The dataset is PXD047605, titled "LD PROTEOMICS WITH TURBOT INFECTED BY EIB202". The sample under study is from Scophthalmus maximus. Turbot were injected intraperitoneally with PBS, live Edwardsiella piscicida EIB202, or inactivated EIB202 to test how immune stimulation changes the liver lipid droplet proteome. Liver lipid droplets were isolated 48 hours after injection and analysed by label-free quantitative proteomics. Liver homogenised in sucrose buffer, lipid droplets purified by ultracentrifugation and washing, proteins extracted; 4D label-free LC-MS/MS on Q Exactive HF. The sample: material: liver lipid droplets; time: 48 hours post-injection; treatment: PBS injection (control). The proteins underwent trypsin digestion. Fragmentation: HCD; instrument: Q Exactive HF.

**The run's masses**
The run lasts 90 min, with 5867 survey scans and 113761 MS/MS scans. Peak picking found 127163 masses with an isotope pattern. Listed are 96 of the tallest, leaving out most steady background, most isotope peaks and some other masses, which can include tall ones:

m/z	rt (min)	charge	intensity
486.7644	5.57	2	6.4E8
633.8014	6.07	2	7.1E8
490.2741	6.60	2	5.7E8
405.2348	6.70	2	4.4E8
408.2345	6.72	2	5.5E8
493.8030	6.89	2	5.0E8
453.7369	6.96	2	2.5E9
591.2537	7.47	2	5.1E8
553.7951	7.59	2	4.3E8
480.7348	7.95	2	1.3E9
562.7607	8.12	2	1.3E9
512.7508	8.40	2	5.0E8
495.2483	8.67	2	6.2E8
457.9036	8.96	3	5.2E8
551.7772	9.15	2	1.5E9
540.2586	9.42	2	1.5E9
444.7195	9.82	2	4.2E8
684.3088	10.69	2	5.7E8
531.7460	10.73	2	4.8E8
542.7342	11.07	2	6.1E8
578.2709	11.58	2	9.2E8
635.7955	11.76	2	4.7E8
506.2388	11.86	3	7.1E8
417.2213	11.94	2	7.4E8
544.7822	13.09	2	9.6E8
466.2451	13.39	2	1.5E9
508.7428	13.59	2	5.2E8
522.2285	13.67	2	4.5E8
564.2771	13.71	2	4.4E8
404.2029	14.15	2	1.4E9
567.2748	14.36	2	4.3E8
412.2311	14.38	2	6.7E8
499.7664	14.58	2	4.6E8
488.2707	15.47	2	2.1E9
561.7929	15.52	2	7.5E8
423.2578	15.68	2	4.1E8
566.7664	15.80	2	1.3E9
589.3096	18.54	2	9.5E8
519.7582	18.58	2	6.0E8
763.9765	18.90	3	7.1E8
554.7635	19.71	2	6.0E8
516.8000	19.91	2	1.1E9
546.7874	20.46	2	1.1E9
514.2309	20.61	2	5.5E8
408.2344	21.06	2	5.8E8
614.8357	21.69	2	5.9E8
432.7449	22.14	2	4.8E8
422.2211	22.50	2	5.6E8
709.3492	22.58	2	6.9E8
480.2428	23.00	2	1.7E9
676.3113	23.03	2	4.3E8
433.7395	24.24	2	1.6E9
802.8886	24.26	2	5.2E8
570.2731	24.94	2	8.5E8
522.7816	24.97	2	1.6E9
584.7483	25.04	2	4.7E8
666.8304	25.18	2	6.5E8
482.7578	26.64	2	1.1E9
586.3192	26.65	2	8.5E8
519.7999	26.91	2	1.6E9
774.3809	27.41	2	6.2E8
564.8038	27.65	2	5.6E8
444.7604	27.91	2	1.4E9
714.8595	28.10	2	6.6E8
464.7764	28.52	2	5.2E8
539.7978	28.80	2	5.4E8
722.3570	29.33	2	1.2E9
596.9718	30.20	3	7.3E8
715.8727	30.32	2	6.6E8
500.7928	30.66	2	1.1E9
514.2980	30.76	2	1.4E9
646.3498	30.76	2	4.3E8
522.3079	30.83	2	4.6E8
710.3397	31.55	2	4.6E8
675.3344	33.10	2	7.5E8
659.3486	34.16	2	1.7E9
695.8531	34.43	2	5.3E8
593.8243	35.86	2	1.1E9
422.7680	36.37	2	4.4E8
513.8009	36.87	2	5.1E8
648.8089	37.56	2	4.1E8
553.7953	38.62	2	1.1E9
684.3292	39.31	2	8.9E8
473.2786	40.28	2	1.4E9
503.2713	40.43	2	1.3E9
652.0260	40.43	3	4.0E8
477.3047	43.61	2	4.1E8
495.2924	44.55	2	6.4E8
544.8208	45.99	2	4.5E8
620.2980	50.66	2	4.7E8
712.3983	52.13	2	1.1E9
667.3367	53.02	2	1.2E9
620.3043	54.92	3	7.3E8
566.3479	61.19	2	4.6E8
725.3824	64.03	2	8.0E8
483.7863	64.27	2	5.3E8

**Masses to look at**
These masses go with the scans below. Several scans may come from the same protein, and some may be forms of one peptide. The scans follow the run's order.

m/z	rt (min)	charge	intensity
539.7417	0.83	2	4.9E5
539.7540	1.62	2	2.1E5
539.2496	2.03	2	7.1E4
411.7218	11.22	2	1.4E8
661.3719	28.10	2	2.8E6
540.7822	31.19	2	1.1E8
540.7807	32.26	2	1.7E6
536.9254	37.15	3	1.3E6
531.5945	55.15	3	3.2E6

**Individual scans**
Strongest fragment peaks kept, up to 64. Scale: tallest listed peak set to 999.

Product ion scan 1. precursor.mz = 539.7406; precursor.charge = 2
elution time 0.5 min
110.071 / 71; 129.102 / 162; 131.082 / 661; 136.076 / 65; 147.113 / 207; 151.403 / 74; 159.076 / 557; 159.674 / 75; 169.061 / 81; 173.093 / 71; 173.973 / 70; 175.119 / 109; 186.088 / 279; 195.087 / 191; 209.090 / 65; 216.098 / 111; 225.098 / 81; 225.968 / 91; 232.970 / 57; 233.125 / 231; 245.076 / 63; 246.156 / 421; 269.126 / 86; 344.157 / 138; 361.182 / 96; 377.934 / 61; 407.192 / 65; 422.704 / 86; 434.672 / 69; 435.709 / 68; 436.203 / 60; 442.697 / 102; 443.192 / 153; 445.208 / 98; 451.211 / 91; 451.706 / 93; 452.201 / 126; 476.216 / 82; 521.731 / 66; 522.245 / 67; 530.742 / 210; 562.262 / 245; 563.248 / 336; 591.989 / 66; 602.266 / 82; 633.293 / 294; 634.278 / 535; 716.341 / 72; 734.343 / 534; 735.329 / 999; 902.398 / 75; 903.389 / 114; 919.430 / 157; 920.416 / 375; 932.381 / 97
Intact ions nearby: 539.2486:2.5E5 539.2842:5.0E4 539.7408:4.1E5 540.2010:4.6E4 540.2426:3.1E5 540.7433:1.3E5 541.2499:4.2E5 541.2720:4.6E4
Identified fragments: y1 +R (175.119); y2 +A (246.156); y3 +N[Deamidated] (361.182); y4 +D (476.216); y5 +S (563.248); y6 +A (634.278); y7 +T (735.329); y9 +GQ (920.416); b2 +SA (159.076); b3 +G (216.098); b4 +Q (344.157); b5 +T (445.208); y9-H2O (902.398); y9-NH3 (903.389); y9-H2O++ (451.706); y9-NH3++ (452.201); a2 (131.082); parent-H2O++ (530.742); int TA (173.093); int GQ (186.088)
Peptide matches:
#1 SAGQTASDN[Deamidated]AR (confidence 99%)
Protein: Uncharacterized protein (LOC118299030, A0A8D3DIM4)

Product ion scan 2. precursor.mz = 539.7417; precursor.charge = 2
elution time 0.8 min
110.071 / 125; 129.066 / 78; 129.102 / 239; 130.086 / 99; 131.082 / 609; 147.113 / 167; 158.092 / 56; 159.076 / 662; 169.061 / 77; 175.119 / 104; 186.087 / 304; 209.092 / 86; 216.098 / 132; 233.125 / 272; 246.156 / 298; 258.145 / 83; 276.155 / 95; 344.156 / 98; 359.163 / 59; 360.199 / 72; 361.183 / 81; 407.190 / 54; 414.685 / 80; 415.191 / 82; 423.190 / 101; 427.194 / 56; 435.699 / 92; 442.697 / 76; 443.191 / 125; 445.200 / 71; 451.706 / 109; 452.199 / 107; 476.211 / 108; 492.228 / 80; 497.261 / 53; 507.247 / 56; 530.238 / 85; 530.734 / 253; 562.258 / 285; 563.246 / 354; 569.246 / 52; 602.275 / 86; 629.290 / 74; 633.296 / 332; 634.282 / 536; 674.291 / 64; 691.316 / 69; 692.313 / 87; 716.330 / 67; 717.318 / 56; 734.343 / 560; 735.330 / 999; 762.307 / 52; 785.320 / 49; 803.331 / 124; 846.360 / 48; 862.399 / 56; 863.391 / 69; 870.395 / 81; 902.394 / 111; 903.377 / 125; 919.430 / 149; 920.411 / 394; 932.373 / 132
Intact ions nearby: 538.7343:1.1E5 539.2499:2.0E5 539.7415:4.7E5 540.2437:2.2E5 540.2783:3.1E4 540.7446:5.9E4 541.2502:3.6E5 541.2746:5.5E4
Same precursor as scan 1 and at about the same time. The peaks in common include scan 1's y1, y2, y3, y4, y5, y6, y7 and y9.
Identified fragments: y1 +R (175.119); y2 +A (246.156); y3 +N[Deamidated] (361.183); y4 +D (476.211); y5 +S (563.246); y6 +A (634.282); y7 +T (735.330); y8 +Q (863.391); y9 +G (920.411); b2 +SA (159.076); b3 +G (216.098); b4 +Q (344.156); b5 +T (445.200); y1-NH3 (158.092); y7-H2O (717.318); y7-H2O++ (359.163); y8-NH3 (846.360); y8-H2O++ (423.190); y9-H2O (902.394); y9-NH3 (903.377); y9-H2O++ (451.706); y9-NH3++ (452.199); b5-H2O (427.194); a2 (131.082); parent-H2O++ (530.734); int AG (129.066); int GQ (186.087)
Peptide matches:
#1 SAGQTASDN[Deamidated]AR (confidence 98%)
Protein: Uncharacterized protein (LOC118299030, A0A8D3DIM4)

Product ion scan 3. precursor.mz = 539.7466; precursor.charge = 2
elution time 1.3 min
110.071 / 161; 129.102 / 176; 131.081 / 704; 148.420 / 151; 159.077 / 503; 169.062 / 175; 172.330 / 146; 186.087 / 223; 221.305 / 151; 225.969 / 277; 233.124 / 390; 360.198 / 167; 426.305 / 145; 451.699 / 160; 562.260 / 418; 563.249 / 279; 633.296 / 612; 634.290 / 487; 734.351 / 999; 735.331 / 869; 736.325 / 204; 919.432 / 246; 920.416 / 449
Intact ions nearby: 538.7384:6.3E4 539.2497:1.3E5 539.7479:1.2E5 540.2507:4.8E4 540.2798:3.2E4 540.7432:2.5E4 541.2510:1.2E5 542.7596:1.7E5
Identified fragments: y3 +NAR (360.198); y5 +SD (562.260); y6 +A (633.296); y7 +T (734.351); y9 +GQ (919.432); b2 +SA (159.077); y9-NH3++ (451.699); a2 (131.081); int GQ (186.087)
Peptide matches:
#1 SAGQTASDNAR selected as M+1 (confidence 70%)
#2 SAGQ[Deamidated]TASDNAR (confidence 20%)
Either deamidation, or the instrument picked a heavier isotope.
Protein: Uncharacterized protein (LOC118299030, A0A8D3DIM4)

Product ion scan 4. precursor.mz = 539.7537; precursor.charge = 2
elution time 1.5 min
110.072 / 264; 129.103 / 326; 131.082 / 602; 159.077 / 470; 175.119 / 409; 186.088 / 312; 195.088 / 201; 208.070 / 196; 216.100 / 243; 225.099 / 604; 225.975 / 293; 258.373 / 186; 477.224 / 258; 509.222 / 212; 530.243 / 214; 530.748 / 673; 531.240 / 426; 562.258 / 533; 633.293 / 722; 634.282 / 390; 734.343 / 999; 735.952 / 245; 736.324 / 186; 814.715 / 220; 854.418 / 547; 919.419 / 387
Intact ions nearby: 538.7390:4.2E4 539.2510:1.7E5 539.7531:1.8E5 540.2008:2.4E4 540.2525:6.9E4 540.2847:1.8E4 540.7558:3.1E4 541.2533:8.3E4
Identified fragments: y1 +R (175.119); y5 (562.258); y6 +A (633.293); y7 +T (734.343); y9 +GQ (919.419); b2 +SA (159.077); b3 +G (216.100); a2 (131.082); parent-H2O++ (530.243); int GQ (186.088); parent-H2O++ iso1 (530.748)
Peptide matches:
#1 SAGQTASDNAR selected as M+1 (confidence 99%)
Protein: Uncharacterized protein (LOC118299030, A0A8D3DIM4)

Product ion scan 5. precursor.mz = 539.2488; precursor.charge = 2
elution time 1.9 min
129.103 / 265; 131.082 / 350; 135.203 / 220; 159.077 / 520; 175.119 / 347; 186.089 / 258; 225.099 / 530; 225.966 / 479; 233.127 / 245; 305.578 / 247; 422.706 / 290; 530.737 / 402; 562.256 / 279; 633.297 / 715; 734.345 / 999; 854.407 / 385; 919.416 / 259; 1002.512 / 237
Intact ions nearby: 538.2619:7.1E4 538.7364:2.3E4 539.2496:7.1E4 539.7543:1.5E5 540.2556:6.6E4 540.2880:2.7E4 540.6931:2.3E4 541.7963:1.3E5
Relative to scan 1, this peptide measures about 0.98 Da lighter. Shared peaks include that scan's b2 and y1. Moved by the same mass: that scan's y5 to 562.256, y6 to 633.297, y7 to 734.345, y9 to 919.416.
Identified fragments: y1 +R (175.119); y5 (562.256); y6 +A (633.297); y7 +T (734.345); y9 +GQ (919.416); b2 +SA (159.077); y8-H2O++ (422.706); a2 (131.082); parent-NH3++ (530.737); int GQ (186.089)
Peptide matches:
#1 SAGQTASDNAR (confidence 95%)
Protein: Uncharacterized protein (LOC118299030, A0A8D3DIM4)

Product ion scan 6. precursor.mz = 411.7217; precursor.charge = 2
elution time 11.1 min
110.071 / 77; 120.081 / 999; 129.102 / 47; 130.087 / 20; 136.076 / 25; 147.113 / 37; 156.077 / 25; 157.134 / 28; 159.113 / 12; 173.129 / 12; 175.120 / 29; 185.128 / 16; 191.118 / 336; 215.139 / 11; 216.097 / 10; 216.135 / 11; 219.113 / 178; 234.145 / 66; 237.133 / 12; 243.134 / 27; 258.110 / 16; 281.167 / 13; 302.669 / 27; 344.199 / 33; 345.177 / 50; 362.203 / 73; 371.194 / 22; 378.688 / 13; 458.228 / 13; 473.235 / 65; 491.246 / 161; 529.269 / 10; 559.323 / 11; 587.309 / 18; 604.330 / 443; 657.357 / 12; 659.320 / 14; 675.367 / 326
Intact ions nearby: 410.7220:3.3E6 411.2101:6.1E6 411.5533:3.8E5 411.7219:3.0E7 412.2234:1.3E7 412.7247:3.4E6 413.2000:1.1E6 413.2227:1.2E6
Identified fragments: y1 +K (147.113); y2 +S (234.145); y3 +Q (362.203); y4 +E (491.246); y5 +I (604.330); y5++ (302.669); y6 +A (675.367); b2 +FA (219.113); y1-H2O (129.102); y1-NH3 (130.087); y2-H2O (216.135); y3-NH3 (345.177); y4-H2O (473.235); y5-NH3 (587.309); y6-H2O (657.357); a2 (191.118); int AI-CO (157.134); int AI (185.128); int IE-CO (215.139); int QS (216.097); int IE (243.134); int EQ (258.110); int IEQ (371.194); int IEQS (458.228); imm. F (120.081)
Peptide matches:
#1 FAIEQSK (confidence 99%)
Protein: Uncharacterized protein (LOC118299030, A0A8D3DIM4)

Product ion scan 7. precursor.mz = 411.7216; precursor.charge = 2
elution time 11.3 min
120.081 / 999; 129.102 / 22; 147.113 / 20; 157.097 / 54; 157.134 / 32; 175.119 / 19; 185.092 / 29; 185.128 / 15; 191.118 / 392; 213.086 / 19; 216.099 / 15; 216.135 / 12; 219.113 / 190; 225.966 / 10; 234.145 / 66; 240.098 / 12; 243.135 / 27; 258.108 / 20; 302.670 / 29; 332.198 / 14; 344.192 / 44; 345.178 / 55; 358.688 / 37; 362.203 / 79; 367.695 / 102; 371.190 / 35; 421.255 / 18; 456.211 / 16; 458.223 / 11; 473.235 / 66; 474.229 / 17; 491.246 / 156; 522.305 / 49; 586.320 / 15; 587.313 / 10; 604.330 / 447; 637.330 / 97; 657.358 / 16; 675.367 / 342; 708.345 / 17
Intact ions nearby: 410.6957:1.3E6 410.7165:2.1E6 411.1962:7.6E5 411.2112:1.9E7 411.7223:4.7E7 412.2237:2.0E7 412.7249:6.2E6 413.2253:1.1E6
The same precursor as scan 6 and at about the same time. The peaks in common include that scan's b2, y1, y2, y3, y4, y5, y5++ and y6.
Identified fragments: y1 +K (147.113); y2 +S (234.145); y3 +Q (362.203); y4 +E (491.246); y5 +I (604.330); y5++ (302.670); y6 +A (675.367); b2 +FA (219.113); b3 +I (332.198); y1-H2O (129.102); y2-H2O (216.135); y3-H2O (344.192); y3-NH3 (345.178); y4-H2O (473.235); y5-H2O (586.320); y6-H2O (657.358); a2 (191.118); int AI-CO (157.134); int AI (185.128); int QS (216.099); int EQ-H2O (240.098); int IE (243.135); int EQ (258.108); int IEQ (371.190); int IEQS (458.223); imm. F (120.081)
Peptide matches:
#1 FAIEQSK (confidence 99%)
Protein: Uncharacterized protein (LOC118299030, A0A8D3DIM4)

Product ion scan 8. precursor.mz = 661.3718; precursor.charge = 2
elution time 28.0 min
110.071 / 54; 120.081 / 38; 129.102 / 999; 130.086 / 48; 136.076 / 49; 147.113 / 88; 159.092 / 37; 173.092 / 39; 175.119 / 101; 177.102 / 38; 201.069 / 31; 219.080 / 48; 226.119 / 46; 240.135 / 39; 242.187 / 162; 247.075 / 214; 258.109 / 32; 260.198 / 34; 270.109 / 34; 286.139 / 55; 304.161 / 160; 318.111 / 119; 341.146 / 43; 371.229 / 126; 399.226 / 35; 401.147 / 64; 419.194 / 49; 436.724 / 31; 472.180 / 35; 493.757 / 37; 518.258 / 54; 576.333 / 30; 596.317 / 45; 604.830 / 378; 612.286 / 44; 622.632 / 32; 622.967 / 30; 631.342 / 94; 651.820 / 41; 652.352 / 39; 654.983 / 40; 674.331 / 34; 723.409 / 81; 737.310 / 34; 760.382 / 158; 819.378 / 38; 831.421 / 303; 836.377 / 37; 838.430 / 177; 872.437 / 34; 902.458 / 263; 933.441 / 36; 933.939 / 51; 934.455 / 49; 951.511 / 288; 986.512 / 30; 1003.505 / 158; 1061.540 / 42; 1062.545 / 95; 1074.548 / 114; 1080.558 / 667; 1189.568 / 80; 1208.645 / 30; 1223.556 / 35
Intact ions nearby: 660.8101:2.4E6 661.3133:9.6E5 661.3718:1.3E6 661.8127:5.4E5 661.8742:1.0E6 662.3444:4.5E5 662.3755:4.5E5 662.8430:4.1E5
Identified fragments: y1 +K (147.113); y2 +I (260.198); y5 +NTT (576.333); y6 +F (723.409); y7 +D (838.430); y8 +I (951.511); y9 +E (1080.558); y10 +K (1208.645); y10++ (604.830); b2 +IK (242.187); b3 +E (371.229); b9 (1062.545); y1-H2O (129.102); y1-NH3 (130.086); y10-NH3++ (596.317); imm. F (120.081)
Peptide matches:
#1 IKEIDFNTTIK (confidence 99%)
Protein: Uncharacterized protein (LOC118299030, A0A8D3DIM4)
Apparently also in the isolation window: MDATAAELVDER (2+, m/z 660.81): y1 (175.119); b2 (247.075); y2 (304.161); b3 (318.111); y4 (518.258); y5 (631.342); y6 (760.382); y7 (831.421); y8 (902.458); y9 (1003.505); y10 (1074.548); y11 (1189.568)

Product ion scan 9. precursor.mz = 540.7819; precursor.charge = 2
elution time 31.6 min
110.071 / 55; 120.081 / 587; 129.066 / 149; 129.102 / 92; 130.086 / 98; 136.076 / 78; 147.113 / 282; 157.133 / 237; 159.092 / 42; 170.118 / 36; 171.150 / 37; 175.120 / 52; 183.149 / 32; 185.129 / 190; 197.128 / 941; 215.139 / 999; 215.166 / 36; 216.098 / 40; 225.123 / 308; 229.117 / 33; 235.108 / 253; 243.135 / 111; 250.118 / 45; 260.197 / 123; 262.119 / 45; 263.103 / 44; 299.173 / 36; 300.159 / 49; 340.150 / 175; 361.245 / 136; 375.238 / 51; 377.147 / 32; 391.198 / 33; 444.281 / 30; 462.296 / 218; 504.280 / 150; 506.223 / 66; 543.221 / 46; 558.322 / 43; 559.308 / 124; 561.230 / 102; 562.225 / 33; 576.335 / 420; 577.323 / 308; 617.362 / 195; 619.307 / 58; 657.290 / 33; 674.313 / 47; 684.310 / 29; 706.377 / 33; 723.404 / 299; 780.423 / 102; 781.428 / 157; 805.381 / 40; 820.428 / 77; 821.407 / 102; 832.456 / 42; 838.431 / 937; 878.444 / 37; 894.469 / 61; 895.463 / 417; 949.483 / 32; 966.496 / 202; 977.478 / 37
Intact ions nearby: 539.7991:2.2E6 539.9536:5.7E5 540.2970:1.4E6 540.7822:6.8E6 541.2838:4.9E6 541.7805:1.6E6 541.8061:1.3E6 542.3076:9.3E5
Relative to scan 8, the neutral mass is about 241.18 Da lighter. Recurring here: that scan's y1, y2, y5, y6 and y7.
Identified fragments: y1 +K (147.113); y2 +I (260.197); y3 +T (361.245); y4 +T (462.296); y5 +N (576.335); y6 +F (723.404); y7 +D (838.431); b2 +EI (243.135); y1-H2O (129.102); y1-NH3 (130.086); y4-H2O (444.281); y5-H2O (558.322); y5-NH3 (559.308); y6-NH3 (706.377); y7-H2O (820.428); y7-NH3 (821.407); b2-H2O (225.123); b3-H2O (340.150); a2 (215.139); int NT (216.098); int ID (229.117); int DF-CO (235.108); int FN (262.119); int DF (263.103); int DFN (377.147); imm. F (120.081)
Peptide matches:
#1 EIDFNTTIK (confidence 99%)
Protein: Uncharacterized protein (LOC118299030, A0A8D3DIM4)
Apparently also in the isolation window: LANYLETVR (2+, m/z 539.80): y1 (175.120); b2 (185.129); b3 (299.173); y3 (375.238); y4 (504.280); y5 (617.362); y6 (780.423); y7 (894.469)

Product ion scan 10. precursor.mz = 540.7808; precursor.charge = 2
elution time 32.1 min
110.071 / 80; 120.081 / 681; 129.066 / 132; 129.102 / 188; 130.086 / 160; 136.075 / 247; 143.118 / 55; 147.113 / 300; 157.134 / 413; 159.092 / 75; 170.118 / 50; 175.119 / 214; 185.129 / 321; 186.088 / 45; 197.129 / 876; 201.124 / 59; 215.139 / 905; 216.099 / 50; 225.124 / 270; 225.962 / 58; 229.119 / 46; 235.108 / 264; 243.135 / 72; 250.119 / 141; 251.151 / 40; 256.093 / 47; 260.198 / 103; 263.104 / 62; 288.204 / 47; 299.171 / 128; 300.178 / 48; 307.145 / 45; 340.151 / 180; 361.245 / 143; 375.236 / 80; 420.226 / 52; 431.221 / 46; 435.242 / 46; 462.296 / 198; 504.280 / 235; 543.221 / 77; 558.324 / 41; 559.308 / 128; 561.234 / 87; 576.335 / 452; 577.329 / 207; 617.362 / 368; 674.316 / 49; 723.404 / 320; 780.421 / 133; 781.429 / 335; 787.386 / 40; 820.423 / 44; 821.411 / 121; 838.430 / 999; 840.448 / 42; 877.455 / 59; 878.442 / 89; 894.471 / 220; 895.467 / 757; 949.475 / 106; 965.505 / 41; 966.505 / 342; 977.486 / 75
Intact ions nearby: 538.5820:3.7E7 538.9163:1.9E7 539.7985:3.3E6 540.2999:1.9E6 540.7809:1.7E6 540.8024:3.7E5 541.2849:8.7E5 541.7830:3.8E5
The same precursor as scan 9 and at about the same time. Shared peaks include that scan's b2, y1, y2, y3, y4, y5, y6 and y7.
Identified fragments: y1 +K (147.113); y2 +I (260.198); y3 +T (361.245); y4 +T (462.296); y5 +N (576.335); y6 +F (723.404); y7 +D (838.430); b2 +EI (243.135); y1-H2O (129.102); y1-NH3 (130.086); y5-H2O (558.324); y5-NH3 (559.308); y7-H2O (820.423); y7-NH3 (821.411); b2-H2O (225.124); b3-H2O (340.151); a2 (215.139); int ID-CO (201.124); int NT (216.099); int ID (229.119); int DF-CO (235.108); int DF (263.104); imm. F (120.081)
Peptide matches:
#1 EIDFNTTIK (confidence 99%)
Protein: Uncharacterized protein (LOC118299030, A0A8D3DIM4)
Apparently also in the isolation window: LANYLETVR (2+, m/z 539.80): y1 (175.119); b2 (185.129); b3 (299.171); y3 (375.236); y4 (504.280); y5 (617.362); y6 (780.421); y7 (894.471); y8 (965.505)

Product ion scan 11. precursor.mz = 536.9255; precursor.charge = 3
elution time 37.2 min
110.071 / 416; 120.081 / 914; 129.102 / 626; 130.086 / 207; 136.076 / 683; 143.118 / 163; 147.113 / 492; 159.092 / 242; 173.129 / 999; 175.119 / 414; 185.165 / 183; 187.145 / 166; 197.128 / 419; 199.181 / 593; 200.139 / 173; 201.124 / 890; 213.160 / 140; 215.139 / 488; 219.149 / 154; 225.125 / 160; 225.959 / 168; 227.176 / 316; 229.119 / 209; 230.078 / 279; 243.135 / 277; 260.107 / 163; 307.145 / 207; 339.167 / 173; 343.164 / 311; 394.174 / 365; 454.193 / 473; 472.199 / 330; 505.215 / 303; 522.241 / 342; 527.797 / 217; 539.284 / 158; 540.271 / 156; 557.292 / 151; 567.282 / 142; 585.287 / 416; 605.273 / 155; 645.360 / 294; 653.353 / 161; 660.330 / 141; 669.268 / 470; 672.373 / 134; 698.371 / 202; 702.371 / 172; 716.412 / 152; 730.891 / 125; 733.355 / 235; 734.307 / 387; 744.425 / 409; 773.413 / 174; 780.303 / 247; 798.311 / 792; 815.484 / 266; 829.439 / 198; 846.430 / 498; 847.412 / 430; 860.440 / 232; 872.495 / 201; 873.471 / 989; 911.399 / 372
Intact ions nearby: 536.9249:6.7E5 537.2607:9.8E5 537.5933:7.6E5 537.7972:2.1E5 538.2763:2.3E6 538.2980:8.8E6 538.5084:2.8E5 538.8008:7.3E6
Identified fragments: y1 +K (147.113); y2 +C[Carbamidomethyl] (307.145); y3 +S (394.174); y4 +Q (522.241); y5 +M[Oxidation] (669.268); y6 +E (798.311); y7 +I (911.399); b2 +EL (243.135); b4 +ND (472.199); b5 +I (585.287); b6 +L (698.371); y1-H2O (129.102); y1-NH3 (130.086); y4-NH3 (505.215); y5-CH4SO (605.273); y6-H2O (780.303); b2-H2O (225.125); b3-H2O (339.167); b4-H2O (454.193); b5-H2O (567.282); a2 (215.139); a5 (557.292); int LND (343.164)
Peptide matches:
#1 ELNDILIEM[Oxidation]QSC[Carbamidomethyl]K (confidence 99%)
Protein: Uncharacterized protein (LOC118299030, A0A8D3DIM4)

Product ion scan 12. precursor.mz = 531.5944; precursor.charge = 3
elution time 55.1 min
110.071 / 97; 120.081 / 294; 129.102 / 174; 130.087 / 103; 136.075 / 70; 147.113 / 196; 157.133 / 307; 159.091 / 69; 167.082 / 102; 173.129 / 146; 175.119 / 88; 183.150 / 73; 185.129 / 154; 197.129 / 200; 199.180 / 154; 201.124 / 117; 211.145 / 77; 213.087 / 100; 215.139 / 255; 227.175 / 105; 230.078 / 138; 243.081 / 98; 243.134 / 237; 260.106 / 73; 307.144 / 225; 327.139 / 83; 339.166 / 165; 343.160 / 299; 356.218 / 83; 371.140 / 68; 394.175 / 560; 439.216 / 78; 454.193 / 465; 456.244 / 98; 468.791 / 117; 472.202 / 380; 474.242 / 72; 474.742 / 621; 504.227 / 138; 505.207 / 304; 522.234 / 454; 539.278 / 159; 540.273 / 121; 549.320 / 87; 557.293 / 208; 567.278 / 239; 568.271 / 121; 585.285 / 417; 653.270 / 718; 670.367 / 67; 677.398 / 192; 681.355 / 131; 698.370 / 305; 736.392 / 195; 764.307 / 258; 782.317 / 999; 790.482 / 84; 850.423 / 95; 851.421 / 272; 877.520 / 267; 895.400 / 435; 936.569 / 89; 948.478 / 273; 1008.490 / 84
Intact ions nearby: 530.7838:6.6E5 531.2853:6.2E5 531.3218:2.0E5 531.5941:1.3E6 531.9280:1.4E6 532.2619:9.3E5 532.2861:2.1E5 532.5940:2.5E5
Compared with scan 11, the neutral mass is about 15.99 Da lighter. The peaks in common include that scan's b2, b4, b5, b6, y1, y2, y3 and y4. Moved by the same mass: scan 11's y5 to 653.270, y6 to 782.317, y7 to 895.400.
Identified fragments: y1 +K (147.113); y2 +C[Carbamidomethyl] (307.144); y3 +S (394.175); y4 +Q (522.234); y5 +M (653.270); y5++ (327.139); y6 +E (782.317); y7 +I (895.400); y8 +L (1008.490); b2 +EL (243.134); b4 +ND (472.202); b5 +I (585.285); b6 +L (698.370); y1-H2O (129.102); y1-NH3 (130.087); y4-H2O (504.227); y4-NH3 (505.207); y6-H2O (764.307); b3-H2O (339.166); b4-H2O (454.193); b5-H2O (567.278); a2 (215.139); a5 (557.293); int IL-CO (199.180); int IL (227.175); int ND (230.078); int MQ (260.106); int LND (343.160); int LIE (356.218); int LNDI (456.244)
Peptide matches:
#1 ELNDILIEMQSC[Carbamidomethyl]K (confidence 99%)
Protein: Uncharacterized protein (LOC118299030, A0A8D3DIM4)

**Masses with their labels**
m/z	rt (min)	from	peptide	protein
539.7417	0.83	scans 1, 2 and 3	SAGQTASDN[Deamidated]AR	Uncharacterized protein (A0A8D3DIM4)
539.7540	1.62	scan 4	SAGQTASDNAR selected as M+1	Uncharacterized protein (A0A8D3DIM4)
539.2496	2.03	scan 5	SAGQTASDNAR	Uncharacterized protein (A0A8D3DIM4)
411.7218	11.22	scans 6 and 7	FAIEQSK	Uncharacterized protein (A0A8D3DIM4)
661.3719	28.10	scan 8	IKEIDFNTTIK	Uncharacterized protein (A0A8D3DIM4)
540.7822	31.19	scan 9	EIDFNTTIK	Uncharacterized protein (A0A8D3DIM4)
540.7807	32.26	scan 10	EIDFNTTIK	Uncharacterized protein (A0A8D3DIM4)
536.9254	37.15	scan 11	ELNDILIEM[Oxidation]QSC[Carbamidomethyl]K	Uncharacterized protein (A0A8D3DIM4)
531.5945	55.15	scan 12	ELNDILIEMQSC[Carbamidomethyl]K	Uncharacterized protein (A0A8D3DIM4)

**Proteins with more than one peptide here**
- Scans 1, 2, 3, 4, 5, 6, 7, 8, 9, 10, 11 and 12: 5 peptides of Uncharacterized protein (LOC118299030, A0A8D3DIM4). These scans cover residues 434-451 and 474-497 of its 683 residues.